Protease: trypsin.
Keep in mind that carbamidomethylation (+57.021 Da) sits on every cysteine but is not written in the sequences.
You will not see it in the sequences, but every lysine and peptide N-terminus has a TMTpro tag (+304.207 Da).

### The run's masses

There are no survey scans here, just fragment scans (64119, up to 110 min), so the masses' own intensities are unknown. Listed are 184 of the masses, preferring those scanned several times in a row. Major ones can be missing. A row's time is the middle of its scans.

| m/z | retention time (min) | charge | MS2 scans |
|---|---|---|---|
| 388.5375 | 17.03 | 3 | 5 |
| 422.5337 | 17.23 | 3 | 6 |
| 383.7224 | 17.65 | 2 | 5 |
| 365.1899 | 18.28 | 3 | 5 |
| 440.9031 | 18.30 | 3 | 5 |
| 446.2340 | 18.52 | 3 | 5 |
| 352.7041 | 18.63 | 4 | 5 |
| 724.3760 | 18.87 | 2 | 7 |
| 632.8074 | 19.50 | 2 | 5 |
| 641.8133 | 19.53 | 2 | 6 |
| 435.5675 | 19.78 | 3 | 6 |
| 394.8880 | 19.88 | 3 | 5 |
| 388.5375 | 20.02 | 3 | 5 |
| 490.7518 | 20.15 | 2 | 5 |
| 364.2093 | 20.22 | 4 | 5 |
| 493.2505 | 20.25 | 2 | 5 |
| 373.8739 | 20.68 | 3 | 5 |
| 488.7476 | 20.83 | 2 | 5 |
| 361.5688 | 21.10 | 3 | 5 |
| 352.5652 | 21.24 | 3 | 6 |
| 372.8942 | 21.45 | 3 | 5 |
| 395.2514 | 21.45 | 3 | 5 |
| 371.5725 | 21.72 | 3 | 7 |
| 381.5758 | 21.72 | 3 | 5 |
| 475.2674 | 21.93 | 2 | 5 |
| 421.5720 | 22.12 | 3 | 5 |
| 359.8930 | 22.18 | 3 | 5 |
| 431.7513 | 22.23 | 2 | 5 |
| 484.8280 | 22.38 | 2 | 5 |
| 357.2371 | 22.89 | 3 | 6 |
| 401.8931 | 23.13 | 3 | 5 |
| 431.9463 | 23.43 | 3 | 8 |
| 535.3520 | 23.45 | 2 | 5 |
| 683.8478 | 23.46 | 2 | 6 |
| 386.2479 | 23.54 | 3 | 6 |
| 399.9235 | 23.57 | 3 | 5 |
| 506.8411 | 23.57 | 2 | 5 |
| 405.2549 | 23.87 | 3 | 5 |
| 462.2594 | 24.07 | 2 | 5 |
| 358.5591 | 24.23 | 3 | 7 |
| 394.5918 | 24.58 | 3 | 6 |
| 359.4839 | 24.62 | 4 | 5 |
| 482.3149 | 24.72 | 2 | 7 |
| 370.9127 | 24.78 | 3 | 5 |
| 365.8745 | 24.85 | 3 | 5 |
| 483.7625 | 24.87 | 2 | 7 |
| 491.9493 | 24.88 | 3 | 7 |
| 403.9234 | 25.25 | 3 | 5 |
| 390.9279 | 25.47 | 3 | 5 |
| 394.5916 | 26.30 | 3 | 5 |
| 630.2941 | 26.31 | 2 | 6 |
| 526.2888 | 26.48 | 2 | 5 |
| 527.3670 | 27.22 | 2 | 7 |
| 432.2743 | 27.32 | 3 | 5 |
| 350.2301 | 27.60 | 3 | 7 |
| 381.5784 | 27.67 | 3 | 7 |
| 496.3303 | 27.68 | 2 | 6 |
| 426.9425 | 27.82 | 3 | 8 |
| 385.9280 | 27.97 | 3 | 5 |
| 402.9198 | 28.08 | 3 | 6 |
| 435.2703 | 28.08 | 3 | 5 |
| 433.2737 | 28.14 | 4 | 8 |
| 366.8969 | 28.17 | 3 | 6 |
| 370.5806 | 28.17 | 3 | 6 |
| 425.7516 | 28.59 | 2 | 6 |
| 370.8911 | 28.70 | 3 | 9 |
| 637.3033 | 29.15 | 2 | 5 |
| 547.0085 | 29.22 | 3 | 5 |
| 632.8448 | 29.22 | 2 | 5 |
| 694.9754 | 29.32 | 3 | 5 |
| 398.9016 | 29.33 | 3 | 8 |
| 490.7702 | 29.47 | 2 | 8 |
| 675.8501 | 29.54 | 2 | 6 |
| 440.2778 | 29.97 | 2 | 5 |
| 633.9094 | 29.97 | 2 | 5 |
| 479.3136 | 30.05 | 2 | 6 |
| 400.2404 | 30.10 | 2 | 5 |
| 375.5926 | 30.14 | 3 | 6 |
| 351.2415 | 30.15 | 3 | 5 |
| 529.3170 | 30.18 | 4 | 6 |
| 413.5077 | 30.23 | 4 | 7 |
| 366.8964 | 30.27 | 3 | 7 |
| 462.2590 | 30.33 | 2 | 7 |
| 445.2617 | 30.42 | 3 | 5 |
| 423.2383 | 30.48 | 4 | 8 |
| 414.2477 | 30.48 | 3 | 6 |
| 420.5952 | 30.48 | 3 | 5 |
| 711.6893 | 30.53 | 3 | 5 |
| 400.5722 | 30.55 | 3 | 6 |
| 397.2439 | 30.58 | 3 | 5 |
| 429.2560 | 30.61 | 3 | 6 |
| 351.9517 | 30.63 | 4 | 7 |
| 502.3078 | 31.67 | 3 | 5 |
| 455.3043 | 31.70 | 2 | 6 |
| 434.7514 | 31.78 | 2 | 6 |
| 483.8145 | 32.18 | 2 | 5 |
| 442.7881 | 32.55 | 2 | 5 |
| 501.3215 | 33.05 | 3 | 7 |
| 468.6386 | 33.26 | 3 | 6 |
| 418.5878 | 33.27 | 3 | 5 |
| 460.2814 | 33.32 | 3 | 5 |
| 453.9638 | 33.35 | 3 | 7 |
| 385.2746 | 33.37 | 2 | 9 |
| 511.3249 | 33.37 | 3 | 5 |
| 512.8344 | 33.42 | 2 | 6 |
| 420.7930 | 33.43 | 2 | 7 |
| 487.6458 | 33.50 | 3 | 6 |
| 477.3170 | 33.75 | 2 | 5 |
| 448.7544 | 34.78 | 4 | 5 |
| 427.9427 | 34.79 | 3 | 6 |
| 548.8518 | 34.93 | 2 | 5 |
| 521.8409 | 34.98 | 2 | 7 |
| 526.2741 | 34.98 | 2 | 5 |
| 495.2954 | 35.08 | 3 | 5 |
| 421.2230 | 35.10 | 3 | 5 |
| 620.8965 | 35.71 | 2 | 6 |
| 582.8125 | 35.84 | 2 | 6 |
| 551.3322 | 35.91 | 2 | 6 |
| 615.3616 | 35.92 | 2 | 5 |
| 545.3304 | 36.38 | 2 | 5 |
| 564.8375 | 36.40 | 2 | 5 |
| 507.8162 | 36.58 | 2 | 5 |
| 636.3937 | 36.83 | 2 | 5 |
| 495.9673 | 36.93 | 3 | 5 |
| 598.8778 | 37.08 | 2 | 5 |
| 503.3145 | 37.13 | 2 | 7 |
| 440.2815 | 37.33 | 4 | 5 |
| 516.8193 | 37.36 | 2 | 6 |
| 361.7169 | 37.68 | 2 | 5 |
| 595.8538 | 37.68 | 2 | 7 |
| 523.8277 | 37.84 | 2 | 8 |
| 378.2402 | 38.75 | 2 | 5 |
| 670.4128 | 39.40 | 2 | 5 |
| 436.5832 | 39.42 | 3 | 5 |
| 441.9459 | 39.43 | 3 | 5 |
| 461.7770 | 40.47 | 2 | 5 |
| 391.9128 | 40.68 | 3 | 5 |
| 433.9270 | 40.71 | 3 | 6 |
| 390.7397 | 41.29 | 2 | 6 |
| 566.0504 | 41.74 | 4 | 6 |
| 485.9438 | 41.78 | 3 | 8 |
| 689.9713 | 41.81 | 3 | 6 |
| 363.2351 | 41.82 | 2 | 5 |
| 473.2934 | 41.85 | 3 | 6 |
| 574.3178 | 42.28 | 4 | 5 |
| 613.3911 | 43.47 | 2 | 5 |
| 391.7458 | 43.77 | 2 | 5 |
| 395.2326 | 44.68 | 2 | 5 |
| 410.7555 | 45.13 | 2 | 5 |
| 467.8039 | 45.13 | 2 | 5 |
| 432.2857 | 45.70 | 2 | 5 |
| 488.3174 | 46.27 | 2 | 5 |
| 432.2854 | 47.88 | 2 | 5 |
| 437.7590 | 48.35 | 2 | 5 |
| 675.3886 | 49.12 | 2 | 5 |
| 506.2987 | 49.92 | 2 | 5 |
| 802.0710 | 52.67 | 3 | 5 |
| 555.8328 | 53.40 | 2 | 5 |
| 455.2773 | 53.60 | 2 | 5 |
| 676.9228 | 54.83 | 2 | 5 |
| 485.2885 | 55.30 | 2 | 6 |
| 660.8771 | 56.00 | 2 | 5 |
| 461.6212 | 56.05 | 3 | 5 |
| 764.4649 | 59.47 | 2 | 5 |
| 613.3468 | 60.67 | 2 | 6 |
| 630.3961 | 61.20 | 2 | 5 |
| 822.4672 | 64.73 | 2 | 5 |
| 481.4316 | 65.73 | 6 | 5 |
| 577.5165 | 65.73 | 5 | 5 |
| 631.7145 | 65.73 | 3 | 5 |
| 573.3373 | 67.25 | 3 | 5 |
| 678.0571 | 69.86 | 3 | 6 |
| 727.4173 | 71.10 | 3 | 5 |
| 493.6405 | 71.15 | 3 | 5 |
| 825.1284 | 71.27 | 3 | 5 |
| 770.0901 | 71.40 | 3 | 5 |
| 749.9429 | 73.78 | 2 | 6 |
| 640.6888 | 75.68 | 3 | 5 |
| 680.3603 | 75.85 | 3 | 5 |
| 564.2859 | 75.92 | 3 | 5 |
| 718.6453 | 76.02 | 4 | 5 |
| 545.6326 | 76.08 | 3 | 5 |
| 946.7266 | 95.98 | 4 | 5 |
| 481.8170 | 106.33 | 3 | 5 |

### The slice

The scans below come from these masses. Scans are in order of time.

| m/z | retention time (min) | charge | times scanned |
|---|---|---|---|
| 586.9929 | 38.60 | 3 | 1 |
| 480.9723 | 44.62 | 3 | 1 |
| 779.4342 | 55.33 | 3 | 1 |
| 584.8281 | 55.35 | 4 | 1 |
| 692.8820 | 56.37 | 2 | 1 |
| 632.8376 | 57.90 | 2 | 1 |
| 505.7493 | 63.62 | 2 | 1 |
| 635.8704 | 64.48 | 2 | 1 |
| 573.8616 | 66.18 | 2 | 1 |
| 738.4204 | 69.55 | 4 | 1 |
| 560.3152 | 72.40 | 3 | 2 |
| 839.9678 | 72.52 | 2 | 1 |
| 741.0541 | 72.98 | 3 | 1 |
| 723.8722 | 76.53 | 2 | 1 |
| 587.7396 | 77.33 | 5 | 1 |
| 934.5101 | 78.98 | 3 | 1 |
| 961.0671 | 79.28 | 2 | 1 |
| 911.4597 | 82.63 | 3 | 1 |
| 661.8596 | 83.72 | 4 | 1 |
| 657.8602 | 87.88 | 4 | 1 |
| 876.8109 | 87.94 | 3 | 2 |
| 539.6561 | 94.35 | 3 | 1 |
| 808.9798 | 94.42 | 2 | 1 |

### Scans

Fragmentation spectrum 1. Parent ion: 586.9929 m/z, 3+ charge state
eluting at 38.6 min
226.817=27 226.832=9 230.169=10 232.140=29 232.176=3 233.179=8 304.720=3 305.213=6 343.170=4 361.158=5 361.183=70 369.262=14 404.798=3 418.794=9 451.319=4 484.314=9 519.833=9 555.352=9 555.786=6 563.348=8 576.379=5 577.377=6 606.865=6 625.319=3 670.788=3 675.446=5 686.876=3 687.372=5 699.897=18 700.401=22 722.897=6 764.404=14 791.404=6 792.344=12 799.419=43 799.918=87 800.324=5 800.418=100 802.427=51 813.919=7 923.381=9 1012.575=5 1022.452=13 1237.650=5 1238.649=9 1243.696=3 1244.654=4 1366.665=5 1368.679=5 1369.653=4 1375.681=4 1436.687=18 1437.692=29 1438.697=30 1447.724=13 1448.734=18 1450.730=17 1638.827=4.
Candidates, best first:
#1 KVMASSADEGR (0.99)
Explained peaks: y2 +GR at 232.140; y3 +E at 361.183; y7 2+ at 361.158; y8 +A at 792.344; y9 +M at 923.381; y10 +V at 1022.452; b1 2+ +K at 369.262; b2 2+ +V at 418.794; b3 2+ +M at 484.314; b4 2+ +A at 519.833; b5 2+ +S at 563.348; b6 2+ +S at 606.865; b8 2+ +AD at 699.897; y3-H2O at 343.170; whole tag at 305.213; b8 2+ isotope at 700.401

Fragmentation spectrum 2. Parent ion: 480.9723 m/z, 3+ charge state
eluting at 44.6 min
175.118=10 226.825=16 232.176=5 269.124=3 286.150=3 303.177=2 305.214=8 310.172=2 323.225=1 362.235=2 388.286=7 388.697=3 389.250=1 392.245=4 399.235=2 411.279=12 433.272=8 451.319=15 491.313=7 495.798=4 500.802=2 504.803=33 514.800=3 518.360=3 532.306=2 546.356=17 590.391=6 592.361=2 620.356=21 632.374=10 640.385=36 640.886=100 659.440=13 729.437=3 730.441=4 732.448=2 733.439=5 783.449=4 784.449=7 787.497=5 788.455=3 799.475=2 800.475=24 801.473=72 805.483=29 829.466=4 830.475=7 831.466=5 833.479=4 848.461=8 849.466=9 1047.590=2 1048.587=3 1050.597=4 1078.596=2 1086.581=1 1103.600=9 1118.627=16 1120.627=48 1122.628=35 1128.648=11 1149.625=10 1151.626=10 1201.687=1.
Candidates, best first:
#1 SVELTRK (0.90)
Explained peaks: y1 +K at 451.319; y4 2+ +LTR at 411.279; b1 +S at 392.245; b2 +V at 491.313; b3 +E at 620.356; b4 +L at 733.439; b6 2+ +TR at 495.798; y2-NH3 at 590.391; a3 at 592.361; whole tag at 305.214

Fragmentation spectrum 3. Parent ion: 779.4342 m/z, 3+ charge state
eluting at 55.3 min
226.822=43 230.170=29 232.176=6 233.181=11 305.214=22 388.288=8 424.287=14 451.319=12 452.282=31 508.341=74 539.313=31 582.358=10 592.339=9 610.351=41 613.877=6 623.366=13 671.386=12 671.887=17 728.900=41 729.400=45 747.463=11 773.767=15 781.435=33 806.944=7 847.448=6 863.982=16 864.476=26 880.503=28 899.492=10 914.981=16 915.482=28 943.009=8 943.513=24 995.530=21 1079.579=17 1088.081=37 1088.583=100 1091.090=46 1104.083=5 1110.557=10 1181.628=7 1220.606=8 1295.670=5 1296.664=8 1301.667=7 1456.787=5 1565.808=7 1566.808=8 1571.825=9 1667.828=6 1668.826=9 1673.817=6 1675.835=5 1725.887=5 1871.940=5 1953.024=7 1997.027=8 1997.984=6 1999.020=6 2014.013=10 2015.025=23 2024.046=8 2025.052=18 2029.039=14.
Candidates, best first:
#1 FSAPSKDDVGTDGK (0.99)
Explained peaks: y1 +K at 451.319; y2 +G at 508.341; y3 +D at 623.366; y5 +GT at 781.435; y6 +V at 880.503; y7 +D at 995.530; y8 +D at 1110.557; y11 2+ +PSK at 863.982; y12 2+ +A at 899.492; y13 2+ +S at 943.009; b1 +F at 452.282; b2 +S at 539.313; b3 +A at 610.351; b6 2+ +PSK at 613.877; b7 2+ +D at 671.386; b8 +D at 1456.787; b8 2+ at 728.900; b10 2+ +VG at 806.944; b12 2+ +TD at 914.981; b3-H2O at 592.339; a1 at 424.287; a3 at 582.358; internal-PSKDD at 847.448; whole tag at 305.214; b7 2+ isotope at 671.887; b8 2+ isotope at 729.400; y11 2+ isotope at 864.476; b12 2+ isotope at 915.482

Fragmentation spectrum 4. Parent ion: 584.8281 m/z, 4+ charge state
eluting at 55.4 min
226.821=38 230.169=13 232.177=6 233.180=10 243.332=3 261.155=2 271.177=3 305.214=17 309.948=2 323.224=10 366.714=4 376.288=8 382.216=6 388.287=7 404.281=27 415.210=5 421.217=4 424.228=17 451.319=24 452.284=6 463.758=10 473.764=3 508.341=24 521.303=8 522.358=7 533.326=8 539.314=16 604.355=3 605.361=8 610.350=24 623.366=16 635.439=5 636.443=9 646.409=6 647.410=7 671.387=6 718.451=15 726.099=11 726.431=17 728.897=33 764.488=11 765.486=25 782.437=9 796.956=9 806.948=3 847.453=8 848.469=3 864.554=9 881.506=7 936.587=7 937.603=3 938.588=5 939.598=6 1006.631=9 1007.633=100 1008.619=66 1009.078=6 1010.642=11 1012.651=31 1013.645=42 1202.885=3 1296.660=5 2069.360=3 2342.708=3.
The same neutral mass as scan 3, in a different charge state and at about the same time. The peaks in common include scan 3's b2, b3, b7 2+, b8 2+, b10 2+, y1, y2 and y3.
Candidates, best first:
#1 FSAPSKDDVGTDGK (0.99)
Explained peaks: y1 +K at 451.319; y2 +G at 508.341; y3 +D at 623.366; b1 +F at 452.284; b2 +S at 539.314; b3 +A at 610.350; b7 2+ at 671.387; b8 2+ +D at 728.897; b10 2+ +VG at 806.948; y3-H2O at 605.361; y5-H2O 2+ at 382.216; b2-H2O at 521.303; b11-H2O 2+ at 848.469; whole tag at 305.214

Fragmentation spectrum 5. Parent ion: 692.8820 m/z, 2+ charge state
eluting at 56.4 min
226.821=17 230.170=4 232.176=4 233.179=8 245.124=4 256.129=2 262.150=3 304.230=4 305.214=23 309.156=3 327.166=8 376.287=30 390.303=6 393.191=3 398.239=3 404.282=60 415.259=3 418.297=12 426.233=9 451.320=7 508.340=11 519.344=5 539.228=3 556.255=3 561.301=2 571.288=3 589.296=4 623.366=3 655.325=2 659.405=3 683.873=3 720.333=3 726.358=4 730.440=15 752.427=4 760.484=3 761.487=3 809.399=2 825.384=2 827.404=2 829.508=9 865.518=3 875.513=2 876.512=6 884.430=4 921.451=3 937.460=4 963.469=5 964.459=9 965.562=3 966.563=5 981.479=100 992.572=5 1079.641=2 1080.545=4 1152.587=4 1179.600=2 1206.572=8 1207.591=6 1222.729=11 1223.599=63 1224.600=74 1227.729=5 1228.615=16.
Candidates, best first:
#1 VPGTAVYMSR (0.99)
Explained peaks: y2 +SR at 262.150; y3 +M at 393.191; y4 +Y at 556.255; y5 +V at 655.325; y6 +A at 726.358; y7 +T at 827.404; y8 +G at 884.430; y9 +P at 981.479; b1 +V at 404.282; b4 +PGT at 659.405; b5 +A at 730.440; b6 +V at 829.508; b7 +Y at 992.572; y2-NH3 at 245.124; y4-NH3 at 539.228; y7-H2O at 809.399; y9-H2O at 963.469; y9-NH3 at 964.459; a1 at 376.287; parent-H2O 2+ at 683.873; internal-PGT at 256.129; internal-PGTA at 327.166; internal-PGTAV at 426.233; internal-PGTAVY at 589.296; whole tag at 305.214

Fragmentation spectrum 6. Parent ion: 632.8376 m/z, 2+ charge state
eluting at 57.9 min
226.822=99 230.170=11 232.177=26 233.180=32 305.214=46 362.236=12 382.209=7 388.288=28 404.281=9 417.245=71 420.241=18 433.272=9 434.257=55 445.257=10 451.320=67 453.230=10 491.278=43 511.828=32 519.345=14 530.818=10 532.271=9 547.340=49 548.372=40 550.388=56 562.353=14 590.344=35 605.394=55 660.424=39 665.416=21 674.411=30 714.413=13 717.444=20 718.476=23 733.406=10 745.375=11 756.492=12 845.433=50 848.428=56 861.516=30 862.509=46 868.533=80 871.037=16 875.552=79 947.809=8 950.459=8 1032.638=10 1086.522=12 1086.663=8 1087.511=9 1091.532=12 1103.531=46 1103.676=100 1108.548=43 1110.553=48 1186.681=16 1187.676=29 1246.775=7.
Candidates, best first:
#1 DALEDLER (0.90)
Explained peaks: y3 +LER at 417.245; y4 +D at 532.271; y7 +ALE at 845.433; b1 +D at 420.241; b2 +A at 491.278; b4 +LE at 733.406; b5 +D at 848.428; whole tag at 305.214

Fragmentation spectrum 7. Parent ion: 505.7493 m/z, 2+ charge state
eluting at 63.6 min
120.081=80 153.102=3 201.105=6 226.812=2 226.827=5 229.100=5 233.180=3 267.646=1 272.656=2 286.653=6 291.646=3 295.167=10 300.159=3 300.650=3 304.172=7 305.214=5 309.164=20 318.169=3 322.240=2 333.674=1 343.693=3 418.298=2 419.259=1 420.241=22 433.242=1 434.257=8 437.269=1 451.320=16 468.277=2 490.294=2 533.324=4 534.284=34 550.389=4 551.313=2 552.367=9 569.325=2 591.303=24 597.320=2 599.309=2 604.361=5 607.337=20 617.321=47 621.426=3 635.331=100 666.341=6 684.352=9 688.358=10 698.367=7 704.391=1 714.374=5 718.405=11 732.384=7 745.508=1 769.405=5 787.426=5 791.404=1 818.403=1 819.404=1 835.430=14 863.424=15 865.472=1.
Candidates, best first: no confident match

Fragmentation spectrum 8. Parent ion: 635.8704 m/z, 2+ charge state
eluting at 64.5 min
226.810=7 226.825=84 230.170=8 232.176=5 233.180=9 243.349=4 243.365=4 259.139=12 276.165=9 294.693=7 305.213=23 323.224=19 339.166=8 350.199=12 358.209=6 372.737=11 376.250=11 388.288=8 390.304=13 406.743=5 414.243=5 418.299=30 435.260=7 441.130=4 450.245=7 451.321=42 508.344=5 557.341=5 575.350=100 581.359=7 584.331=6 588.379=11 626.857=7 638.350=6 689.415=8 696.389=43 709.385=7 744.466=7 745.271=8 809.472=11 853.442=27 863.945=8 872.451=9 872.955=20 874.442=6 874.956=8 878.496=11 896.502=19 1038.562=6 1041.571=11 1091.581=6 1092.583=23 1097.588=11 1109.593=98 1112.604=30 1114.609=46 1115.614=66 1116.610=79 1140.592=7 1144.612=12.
Candidates, best first:
#1 IYDLSVTR (0.98)
Explained peaks: y2 +TR at 276.165; y5 +LSV at 575.350; y7 +YD at 853.442; b1 +I at 418.299; b2 +Y at 581.359; b3 +D at 696.389; b4 +L at 809.472; b5 +S at 896.502; y2-NH3 at 259.139; y3-NH3 at 358.209; y5-H2O at 557.341; b5-H2O at 878.496; a1 at 390.304; parent-H2O 2+ at 626.857; whole tag at 305.213

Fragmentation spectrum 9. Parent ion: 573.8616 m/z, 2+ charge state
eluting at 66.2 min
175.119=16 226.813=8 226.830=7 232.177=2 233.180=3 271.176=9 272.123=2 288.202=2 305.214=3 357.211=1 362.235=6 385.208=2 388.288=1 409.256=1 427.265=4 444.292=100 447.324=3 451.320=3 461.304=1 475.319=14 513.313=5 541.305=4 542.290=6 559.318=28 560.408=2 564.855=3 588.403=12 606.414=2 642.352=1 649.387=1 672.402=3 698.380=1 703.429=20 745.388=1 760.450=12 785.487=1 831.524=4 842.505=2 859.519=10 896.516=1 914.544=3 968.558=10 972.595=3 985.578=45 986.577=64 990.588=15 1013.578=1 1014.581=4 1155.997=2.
Candidates, best first:
#1 GLIN[Deamidated]GVLR (0.99)
Explained peaks: y1 +R at 175.119; y2 +L at 288.202; y4 +GV at 444.292; y5 +N[Deamidated] at 559.318; y6 +I at 672.402; y7 +L at 785.487; b1 +G at 362.235; b2 +L at 475.319; b3 +I at 588.403; b4 +N[Deamidated] at 703.429; b5 +G at 760.450; b6 +V at 859.519; b7 +L at 972.595; y2-NH3 at 271.176; y4-NH3 at 427.265; y5-NH3 at 542.290; a2 at 447.324; a3 at 560.408; a6 at 831.524; parent-H2O 2+ at 564.855; internal-N[Deamidated]GV at 272.123; internal-IN[Deamidated]GV at 385.208; whole tag at 305.214

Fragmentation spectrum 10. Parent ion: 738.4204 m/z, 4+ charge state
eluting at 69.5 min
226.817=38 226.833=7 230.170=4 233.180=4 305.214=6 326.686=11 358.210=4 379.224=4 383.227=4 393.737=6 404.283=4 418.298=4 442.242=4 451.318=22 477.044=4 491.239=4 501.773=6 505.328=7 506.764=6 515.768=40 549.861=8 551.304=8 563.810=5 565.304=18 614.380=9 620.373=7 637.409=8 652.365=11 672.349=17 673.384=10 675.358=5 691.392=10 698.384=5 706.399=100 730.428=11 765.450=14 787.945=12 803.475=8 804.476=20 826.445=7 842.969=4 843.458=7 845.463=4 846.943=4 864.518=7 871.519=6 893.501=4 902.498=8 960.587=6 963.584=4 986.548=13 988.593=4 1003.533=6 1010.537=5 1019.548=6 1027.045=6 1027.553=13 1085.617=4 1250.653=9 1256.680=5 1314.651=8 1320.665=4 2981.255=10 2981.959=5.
Candidates, best first:
#1 TVM[Oxidation]IVVSDSQETIENTKK (0.98)
Explained peaks: y1 +K at 451.318; y4 2+ +NTK at 549.861; y5 2+ +E at 614.380; y10 2+ at 893.501; b2 +TV at 505.328; b3 +M[Oxidation] at 652.365; b4 +I at 765.450; b5 +V at 864.518; b6 +V at 963.584; whole tag at 305.214
Probable second peptide in the scan: VFM[Oxidation]QPASEGTGIIAGGAMR (3+), giving y5 at 491.239; y7 at 675.358; b3 at 698.384; b4 at 826.445; y9 at 845.463; y11 at 1003.533

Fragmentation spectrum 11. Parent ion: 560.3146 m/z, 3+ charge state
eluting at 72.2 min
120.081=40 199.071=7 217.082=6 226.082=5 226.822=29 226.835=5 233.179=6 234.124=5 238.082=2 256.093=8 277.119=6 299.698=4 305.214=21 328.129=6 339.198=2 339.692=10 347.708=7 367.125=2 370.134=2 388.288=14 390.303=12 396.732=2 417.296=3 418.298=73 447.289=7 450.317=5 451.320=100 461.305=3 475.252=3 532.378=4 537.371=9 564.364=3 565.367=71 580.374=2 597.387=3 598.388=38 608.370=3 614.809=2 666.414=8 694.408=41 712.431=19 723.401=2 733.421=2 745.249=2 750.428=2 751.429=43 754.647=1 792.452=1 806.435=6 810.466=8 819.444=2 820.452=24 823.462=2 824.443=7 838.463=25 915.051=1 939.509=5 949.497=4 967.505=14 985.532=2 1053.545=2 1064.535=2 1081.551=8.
Candidates, best first:
#1 LFEGSENFK (0.99)
Explained peaks: y1 +K at 451.320; y2 +F at 598.388; y2 2+ at 299.698; y3 +N at 712.431; y6 +GSE at 985.532; b1 +L at 418.298; b2 +F at 565.367; b3 +E at 694.408; b4 +G at 751.429; b5 +S at 838.463; b6 +E at 967.505; b7 +N at 1081.551; y2-H2O at 580.374; y4-H2O at 823.462; y4-NH3 at 824.443; b4-H2O at 733.421; b5-H2O at 820.452; b6-H2O at 949.497; a1 at 390.303; a2 at 537.371; a3 at 666.414; a5 at 810.466; a6 at 939.509; internal-SE-H2O at 199.071; internal-SE at 217.082; internal-FE at 277.119; F immonium at 120.081; whole tag at 305.214

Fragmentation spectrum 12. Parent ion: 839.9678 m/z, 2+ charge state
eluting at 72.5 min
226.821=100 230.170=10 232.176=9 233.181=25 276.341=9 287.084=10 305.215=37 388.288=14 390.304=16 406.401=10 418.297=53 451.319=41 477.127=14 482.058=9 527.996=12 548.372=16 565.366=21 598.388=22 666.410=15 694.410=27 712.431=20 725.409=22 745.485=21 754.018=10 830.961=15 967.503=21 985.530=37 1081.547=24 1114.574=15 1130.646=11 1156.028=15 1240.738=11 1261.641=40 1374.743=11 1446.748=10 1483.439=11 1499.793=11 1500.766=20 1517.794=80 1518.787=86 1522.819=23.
Same neutral mass as scan 11, at another charge and at about the same time. Recurring here: scan 11's b2, b3, b6, b7, y1, y2, y3 and y6.
Candidates, best first:
#1 LFEGSENFK (0.99)
Explained peaks: y1 +K at 451.319; y2 +F at 598.388; y3 +N at 712.431; y6 +GSE at 985.530; y7 +E at 1114.574; y8 +F at 1261.641; b1 +L at 418.297; b2 +F at 565.366; b3 +E at 694.410; b6 +GSE at 967.503; b7 +N at 1081.547; a1 at 390.304; a3 at 666.410; parent-H2O 2+ at 830.961; whole tag at 305.215

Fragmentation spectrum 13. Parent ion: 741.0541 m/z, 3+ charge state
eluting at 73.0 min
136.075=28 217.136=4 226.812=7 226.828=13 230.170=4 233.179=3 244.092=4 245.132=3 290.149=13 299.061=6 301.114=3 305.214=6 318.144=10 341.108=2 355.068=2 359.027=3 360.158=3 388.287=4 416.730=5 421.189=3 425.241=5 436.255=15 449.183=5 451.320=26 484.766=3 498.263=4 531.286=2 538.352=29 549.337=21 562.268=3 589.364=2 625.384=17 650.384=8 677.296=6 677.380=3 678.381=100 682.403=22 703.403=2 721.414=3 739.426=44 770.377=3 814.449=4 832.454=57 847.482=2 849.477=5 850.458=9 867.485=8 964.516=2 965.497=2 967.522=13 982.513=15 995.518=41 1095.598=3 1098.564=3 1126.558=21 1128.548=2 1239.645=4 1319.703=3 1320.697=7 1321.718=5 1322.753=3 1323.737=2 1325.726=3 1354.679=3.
Candidates, best first:
#1 MLEPGYMIDQGGSSK (0.99)
Explained peaks: y1 +K at 451.320; y2 +S at 538.352; y3 +S at 625.384; y4 +G at 682.403; y5 +G at 739.426; y6 +Q at 867.485; y7 +D at 982.513; y8 +I at 1095.598; b1 +M at 436.255; b2 +L at 549.337; b3 +E at 678.381; b5 +PG at 832.454; b6 +Y at 995.518; b7 +M at 1126.558; b8 +I at 1239.645; b9 +D at 1354.679; y5-H2O at 721.414; y6-H2O at 849.477; y6-NH3 at 850.458; y6-H2O 2+ at 425.241; b5-H2O at 814.449; a3 at 650.384; a6 at 967.522; a7 at 1098.564; internal-MI-CO at 217.136; internal-DQ at 244.092; internal-MI at 245.132; internal-DQG at 301.114; internal-PGY at 318.144; internal-MID at 360.158; internal-PGYM at 449.183; internal-PGYMI at 562.268; internal-PGYMID at 677.296; Y immonium at 136.075; whole tag at 305.214

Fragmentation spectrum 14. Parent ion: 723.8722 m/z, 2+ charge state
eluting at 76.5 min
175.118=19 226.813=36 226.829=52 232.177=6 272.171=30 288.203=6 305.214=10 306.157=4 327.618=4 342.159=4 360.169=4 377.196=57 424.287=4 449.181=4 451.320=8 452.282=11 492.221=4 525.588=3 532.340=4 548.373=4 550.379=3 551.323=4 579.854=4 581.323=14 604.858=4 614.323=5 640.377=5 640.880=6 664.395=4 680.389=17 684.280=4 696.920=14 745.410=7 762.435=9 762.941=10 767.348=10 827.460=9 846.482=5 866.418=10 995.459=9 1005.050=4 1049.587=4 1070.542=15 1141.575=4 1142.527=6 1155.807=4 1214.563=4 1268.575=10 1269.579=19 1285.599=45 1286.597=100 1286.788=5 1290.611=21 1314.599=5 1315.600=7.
Candidates, best first:
#1 FQ[Deamidated]VFGADAMR (0.99)
Explained peaks: y1 +R at 175.118; y2 +M at 306.157; y3 +A at 377.196; y4 +D at 492.221; y7 +FGA at 767.348; y8 +V at 866.418; y9 +Q[Deamidated] at 995.459; b1 +F at 452.282; b2 +Q[Deamidated] at 581.323; b3 +V at 680.389; b4 +F at 827.460; b7 +GAD at 1070.542; b8 +A at 1141.575; y3-NH3 at 360.169; a1 at 424.287; whole tag at 305.214

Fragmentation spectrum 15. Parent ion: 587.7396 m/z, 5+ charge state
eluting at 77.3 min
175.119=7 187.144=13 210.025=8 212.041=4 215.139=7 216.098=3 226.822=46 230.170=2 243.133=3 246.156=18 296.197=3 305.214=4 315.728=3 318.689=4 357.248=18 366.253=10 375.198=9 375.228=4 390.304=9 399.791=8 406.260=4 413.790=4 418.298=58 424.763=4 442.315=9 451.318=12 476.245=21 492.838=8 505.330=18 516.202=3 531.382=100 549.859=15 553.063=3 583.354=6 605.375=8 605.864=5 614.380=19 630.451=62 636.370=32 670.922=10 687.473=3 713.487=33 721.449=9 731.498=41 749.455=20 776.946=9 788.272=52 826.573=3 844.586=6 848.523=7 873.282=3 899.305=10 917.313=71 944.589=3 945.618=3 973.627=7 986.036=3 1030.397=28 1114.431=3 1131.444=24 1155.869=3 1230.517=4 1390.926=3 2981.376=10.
Against scan 10, the neutral mass is about 15.99 Da lighter. The peaks in common include scan 10's b2, y1, y4 2+ and y5 2+. Moved by the same mass: scan 10's b3 to 636.370, b4 to 749.455, b5 to 848.523.
Candidates, best first:
#1 TVMIVVSDSQETIENTKK (0.99)
Explained peaks: y1 +K at 451.318; y2 2+ +K at 442.315; y3 2+ +T at 492.838; y4 2+ +N at 549.859; y5 2+ +E at 614.380; y6 2+ +I at 670.922; y7 2+ +T at 721.449; b1 +T at 406.260; b2 +V at 505.330; b3 +M at 636.370; b4 +I at 749.455; b5 +V at 848.523; y5-H2O 2+ at 605.375; y5-NH3 2+ at 605.864; y12-NH3 2+ at 986.036; whole tag at 305.214

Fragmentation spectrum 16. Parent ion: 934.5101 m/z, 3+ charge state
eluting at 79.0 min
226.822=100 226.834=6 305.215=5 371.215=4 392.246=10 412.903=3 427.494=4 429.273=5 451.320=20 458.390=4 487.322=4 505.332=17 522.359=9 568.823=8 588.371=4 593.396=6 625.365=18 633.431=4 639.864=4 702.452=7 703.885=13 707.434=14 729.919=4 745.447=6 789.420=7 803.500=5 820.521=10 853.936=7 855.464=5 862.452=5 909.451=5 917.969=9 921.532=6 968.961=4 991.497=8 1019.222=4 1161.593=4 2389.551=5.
Candidates, best first:
#1 LGEHNID[Dehydrated]VLEGNEQFINAAK (0.60)
#2 LGEHNIDVLE[Dehydrated]GNEQFINAAK (0.25)
Too few site-determining ions to place the modification firmly.
Explained peaks (best match): y1 +K at 451.320; y2 +A at 522.359; y3 +A at 593.396; y4 +N at 707.434; y5 +I at 820.521; b4 2+ at 371.215; b5 +N at 855.464; b10 2+ at 703.885; b12 2+ +GN at 789.420; b13 2+ +E at 853.936; b14 2+ +Q at 917.969; b15 2+ +F at 991.497; y2-NH3 at 505.332; y5-NH3 at 803.500; b14-NH3 2+ at 909.451; whole tag at 305.215

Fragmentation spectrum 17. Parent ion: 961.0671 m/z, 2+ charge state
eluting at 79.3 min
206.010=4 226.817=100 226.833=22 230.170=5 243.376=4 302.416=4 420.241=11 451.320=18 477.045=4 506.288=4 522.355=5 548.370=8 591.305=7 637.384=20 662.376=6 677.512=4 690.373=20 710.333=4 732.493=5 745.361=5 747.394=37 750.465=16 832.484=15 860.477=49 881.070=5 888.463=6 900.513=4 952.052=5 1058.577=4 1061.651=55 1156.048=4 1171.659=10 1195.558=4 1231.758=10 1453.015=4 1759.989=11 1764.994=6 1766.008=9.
Candidates, best first:
#1 DNGVGIPTILGEK (0.99)
Explained peaks: y1 +K at 451.320; y3 +GE at 637.384; y4 +L at 750.465; y7 +PTI at 1061.651; y9 +GI at 1231.758; b1 +D at 420.241; b3 +NG at 591.305; b4 +V at 690.373; b5 +G at 747.394; b6 +I at 860.477; b8 +PT at 1058.577; b9 +I at 1171.659; a2 at 506.288; a4 at 662.376; a6 at 832.484; parent-H2O 2+ at 952.052

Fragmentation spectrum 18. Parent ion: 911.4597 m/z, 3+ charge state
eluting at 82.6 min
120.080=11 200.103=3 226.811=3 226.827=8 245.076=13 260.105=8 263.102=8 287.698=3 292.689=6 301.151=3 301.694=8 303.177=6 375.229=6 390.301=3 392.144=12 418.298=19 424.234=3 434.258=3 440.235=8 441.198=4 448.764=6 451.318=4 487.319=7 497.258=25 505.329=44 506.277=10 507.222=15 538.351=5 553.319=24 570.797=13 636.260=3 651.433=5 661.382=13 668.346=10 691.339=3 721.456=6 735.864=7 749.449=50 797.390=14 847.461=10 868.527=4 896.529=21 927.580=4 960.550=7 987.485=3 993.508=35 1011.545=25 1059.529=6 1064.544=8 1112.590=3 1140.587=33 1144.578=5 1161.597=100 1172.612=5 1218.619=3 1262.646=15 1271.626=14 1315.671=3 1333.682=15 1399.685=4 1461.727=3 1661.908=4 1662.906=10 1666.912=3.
Candidates, best first:
#1 LSPFFDEMQATPAPVEDIHGAR (0.99)
Explained peaks: y3 +GAR at 303.177; y4 +H at 440.235; y5 +I at 553.319; y6 +D at 668.346; y7 +E at 797.390; y9 +PV at 993.508; y9 2+ at 497.258; y10 +A at 1064.544; y11 +P at 1161.597; y12 +T at 1262.646; y13 +A at 1333.682; b1 +L at 418.298; b2 +S at 505.329; b4 +PF at 749.449; b6 +FD at 1011.545; b7 +E at 1140.587; b8 +M at 1271.626; b9 +Q at 1399.685; y11-NH3 at 1144.578; y13-H2O at 1315.671; b2-H2O at 487.319; a1 at 390.301; a4 at 721.456; a7 at 1112.590; internal-QA at 200.103; internal-DE at 245.076; internal-MQ at 260.105; internal-FD at 263.102; internal-QAT at 301.151; internal-FDE at 392.144; internal-PVED at 441.198; internal-PFFD at 507.222; internal-PFFDE at 636.260; internal-PVEDIH at 691.339; F immonium at 120.080
Probable second peptide in the scan: FESEVYILSK (2+), giving y1 at 451.318; y2 at 538.351; y3 at 651.433; y5 at 927.580; b6 at 1059.529; b7 at 1172.612

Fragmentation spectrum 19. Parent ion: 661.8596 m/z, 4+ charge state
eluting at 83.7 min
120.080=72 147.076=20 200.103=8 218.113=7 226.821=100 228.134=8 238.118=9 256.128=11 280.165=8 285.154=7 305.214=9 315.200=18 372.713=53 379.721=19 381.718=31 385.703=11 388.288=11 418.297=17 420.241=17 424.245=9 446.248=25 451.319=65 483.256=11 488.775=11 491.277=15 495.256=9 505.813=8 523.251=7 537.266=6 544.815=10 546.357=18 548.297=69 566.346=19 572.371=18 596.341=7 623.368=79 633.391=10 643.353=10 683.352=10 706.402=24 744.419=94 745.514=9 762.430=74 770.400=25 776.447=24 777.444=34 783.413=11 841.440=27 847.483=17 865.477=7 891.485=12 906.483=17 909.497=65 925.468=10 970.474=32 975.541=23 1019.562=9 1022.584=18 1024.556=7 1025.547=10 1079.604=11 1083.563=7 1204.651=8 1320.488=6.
Candidates, best first:
#1 DAGITFIGPTVANIEAM[Oxidation]GDK (0.99)
Explained peaks: y1 +K at 451.319; y2 +D at 566.346; y3 +G at 623.368; y4 +M[Oxidation] at 770.400; y4 2+ at 385.703; y5 +A at 841.440; y6 +E at 970.474; y7 +I at 1083.563; y12 2+ at 783.413; b1 +D at 420.241; b2 +A at 491.277; b3 +G at 548.297; b5 +IT at 762.430; b6 +F at 909.497; b7 +I at 1022.584; b8 +G at 1079.604; y4-CH4SO at 706.402; y5-CH4SO at 777.444; y6-CH4SO at 906.483; y7-CH4SO at 1019.562; y9-CH4SO at 1204.651; b5-H2O at 744.419; b6-H2O at 891.485; internal-NI at 228.134; internal-GPT-H2O at 238.118; internal-GPT at 256.128; internal-VAN at 285.154; internal-PTVAN at 483.256; internal-PTVANI at 596.341; F immonium at 120.080; whole tag at 305.214

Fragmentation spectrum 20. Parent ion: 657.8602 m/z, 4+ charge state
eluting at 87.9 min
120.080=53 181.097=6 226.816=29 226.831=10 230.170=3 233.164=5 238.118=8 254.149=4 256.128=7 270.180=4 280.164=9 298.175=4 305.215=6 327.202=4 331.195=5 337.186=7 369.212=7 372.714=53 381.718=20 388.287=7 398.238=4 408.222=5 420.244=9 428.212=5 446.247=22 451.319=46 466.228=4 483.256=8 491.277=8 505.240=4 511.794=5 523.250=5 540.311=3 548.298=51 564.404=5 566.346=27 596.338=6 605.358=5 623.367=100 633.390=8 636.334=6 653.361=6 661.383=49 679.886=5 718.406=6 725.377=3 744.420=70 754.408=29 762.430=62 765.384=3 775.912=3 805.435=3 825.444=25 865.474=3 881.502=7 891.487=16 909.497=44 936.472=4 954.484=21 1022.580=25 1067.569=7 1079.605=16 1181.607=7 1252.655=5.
Against scan 19, the neutral mass is about 16.00 Da lighter. Recurring here: that scan's b3, b5, b6, b7, b8, y1, y2 and y3. Shifted by that mass: that scan's y4 to 754.408, y5 to 825.444, y6 to 954.484, y7 to 1067.569.
Candidates, best first:
#1 DAGITFIGPTVANIEAMGDK (0.99)
Explained peaks: y1 +K at 451.319; y2 +D at 566.346; y3 +G at 623.367; y4 +M at 754.408; y5 +A at 825.444; y6 +E at 954.484; y7 +I at 1067.569; y8 +N at 1181.607; y9 +A at 1252.655; b1 +D at 420.244; b2 +A at 491.277; b3 +G at 548.298; b4 +I at 661.383; b5 +T at 762.430; b6 +F at 909.497; b7 +I at 1022.580; b8 +G at 1079.605; y3-H2O at 605.358; y6-H2O at 936.472; b5-H2O at 744.420; b6-H2O at 891.487; a4 at 633.390; a6 at 881.502; parent-H2O 4+ at 653.361; internal-GPT-H2O at 238.118; internal-GPT at 256.128; internal-PTV-H2O at 280.164; internal-PTV at 298.175; internal-IGPT at 369.212; internal-VANI at 398.238; internal-ANIE at 428.212; internal-PTVAN at 483.256; internal-PTVANI at 596.338; F immonium at 120.080; whole tag at 305.215

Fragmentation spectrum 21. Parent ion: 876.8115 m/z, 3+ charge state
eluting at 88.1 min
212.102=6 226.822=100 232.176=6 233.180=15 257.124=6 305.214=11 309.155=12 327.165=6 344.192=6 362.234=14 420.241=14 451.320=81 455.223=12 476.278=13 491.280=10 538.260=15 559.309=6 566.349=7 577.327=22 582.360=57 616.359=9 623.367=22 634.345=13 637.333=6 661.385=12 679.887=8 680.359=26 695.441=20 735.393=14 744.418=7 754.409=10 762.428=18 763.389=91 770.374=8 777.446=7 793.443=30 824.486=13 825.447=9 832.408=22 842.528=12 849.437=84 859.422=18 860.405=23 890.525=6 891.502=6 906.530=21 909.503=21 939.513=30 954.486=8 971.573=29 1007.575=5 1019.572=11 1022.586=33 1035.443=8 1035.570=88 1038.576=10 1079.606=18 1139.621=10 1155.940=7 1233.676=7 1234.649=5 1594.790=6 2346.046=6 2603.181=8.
The same neutral mass as scan 20, at another charge and at about the same time. Shared peaks include scan 20's b7, b8, y1, y2, y3, y4, y5 and y6.
Candidates, best first:
#1 DAGITFIGPTVANIEAMGDK (0.99)
Explained peaks: y1 +K at 451.320; y2 +D at 566.349; y3 +G at 623.367; y4 +M at 754.409; y5 +A at 825.447; y6 +E at 954.486; b1 +D at 420.241; b2 +A at 491.280; b4 +GI at 661.385; b5 +T at 762.428; b6 +F at 909.503; b7 +I at 1022.586; b8 +G at 1079.606; y9-H2O at 1234.649; b5-H2O at 744.418; whole tag at 305.214

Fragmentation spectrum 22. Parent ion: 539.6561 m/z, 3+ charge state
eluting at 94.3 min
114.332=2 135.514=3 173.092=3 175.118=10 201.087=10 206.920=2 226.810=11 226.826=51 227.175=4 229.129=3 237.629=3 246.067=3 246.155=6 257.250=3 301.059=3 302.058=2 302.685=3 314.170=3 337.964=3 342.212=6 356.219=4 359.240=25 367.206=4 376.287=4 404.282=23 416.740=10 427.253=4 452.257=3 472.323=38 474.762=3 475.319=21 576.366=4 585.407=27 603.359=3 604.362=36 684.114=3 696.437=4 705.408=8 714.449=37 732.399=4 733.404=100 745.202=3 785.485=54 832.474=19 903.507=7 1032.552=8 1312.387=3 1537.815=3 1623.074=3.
Candidates, best first:
#1 VAEEVAELLLAR (0.99)
Explained peaks: y1 +R at 175.118; y2 +A at 246.155; y3 +L at 359.240; y4 +L at 472.323; y5 +L at 585.407; y6 +E at 714.449; y7 +A at 785.485; b1 +V at 404.282; b2 +A at 475.319; b3 +E at 604.362; b4 +E at 733.404; b5 +V at 832.474; b6 +A at 903.507; b7 +E at 1032.552; y2-NH3 at 229.129; y3-NH3 at 342.212; y6-H2O at 696.437; a1 at 376.287; a3 at 576.366; a4 at 705.408; internal-AE-CO at 173.092; internal-AE at 201.087; internal-LL at 227.175; internal-AEL at 314.170; internal-ELL at 356.219; internal-AELL at 427.253

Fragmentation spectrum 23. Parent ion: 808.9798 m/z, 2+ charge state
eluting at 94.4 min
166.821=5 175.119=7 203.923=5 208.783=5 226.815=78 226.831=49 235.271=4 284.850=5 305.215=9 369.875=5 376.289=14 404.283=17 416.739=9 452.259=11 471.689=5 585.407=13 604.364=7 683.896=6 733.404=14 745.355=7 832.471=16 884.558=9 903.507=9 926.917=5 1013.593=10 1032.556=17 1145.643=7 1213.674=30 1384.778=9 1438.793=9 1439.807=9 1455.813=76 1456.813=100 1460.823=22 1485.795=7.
Same neutral mass as scan 22, in a different charge state and at about the same time. Recurring here: scan 22's b1, b3, b4, b5, b6, b7, y1 and y5.
Candidates, best first:
#1 VAEEVAELLLAR (0.99)
Explained peaks: y1 +R at 175.119; y5 at 585.407; y8 +VAE at 884.558; y9 +E at 1013.593; y11 +AE at 1213.674; b1 +V at 404.283; b3 +AE at 604.364; b4 +E at 733.404; b5 +V at 832.471; b6 +A at 903.507; b7 +E at 1032.556; b8 +L at 1145.643; a1 at 376.289; whole tag at 305.215

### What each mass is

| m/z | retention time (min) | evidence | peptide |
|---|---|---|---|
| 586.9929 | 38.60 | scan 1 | KVMASSADEGR |
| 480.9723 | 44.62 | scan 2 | SVELTRK |
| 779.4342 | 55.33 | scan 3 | FSAPSKDDVGTDGK |
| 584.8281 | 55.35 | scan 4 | FSAPSKDDVGTDGK |
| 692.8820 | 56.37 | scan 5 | VPGTAVYMSR |
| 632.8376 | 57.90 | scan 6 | DALEDLER |
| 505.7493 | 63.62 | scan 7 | not assigned |
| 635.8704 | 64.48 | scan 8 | IYDLSVTR |
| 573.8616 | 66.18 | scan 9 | GLIN[Deamidated]GVLR |
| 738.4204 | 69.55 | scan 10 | TVM[Oxidation]IVVSDSQETIENTKK |
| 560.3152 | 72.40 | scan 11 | LFEGSENFK |
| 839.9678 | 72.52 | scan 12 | LFEGSENFK |
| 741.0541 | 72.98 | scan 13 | MLEPGYMIDQGGSSK |
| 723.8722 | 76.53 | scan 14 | FQ[Deamidated]VFGADAMR |
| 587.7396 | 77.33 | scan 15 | TVMIVVSDSQETIENTKK |
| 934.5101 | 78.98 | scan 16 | LGEHNID[Dehydrated]VLEGNEQFINAAK (site uncertain) |
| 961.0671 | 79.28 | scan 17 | DNGVGIPTILGEK |
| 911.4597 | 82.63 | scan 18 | LSPFFDEMQATPAPVEDIHGAR |
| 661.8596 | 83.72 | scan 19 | DAGITFIGPTVANIEAM[Oxidation]GDK |
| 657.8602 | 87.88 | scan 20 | DAGITFIGPTVANIEAMGDK |
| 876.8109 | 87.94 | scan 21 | DAGITFIGPTVANIEAMGDK |
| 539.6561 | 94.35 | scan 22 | VAEEVAELLLAR |
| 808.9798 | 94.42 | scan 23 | VAEEVAELLLAR |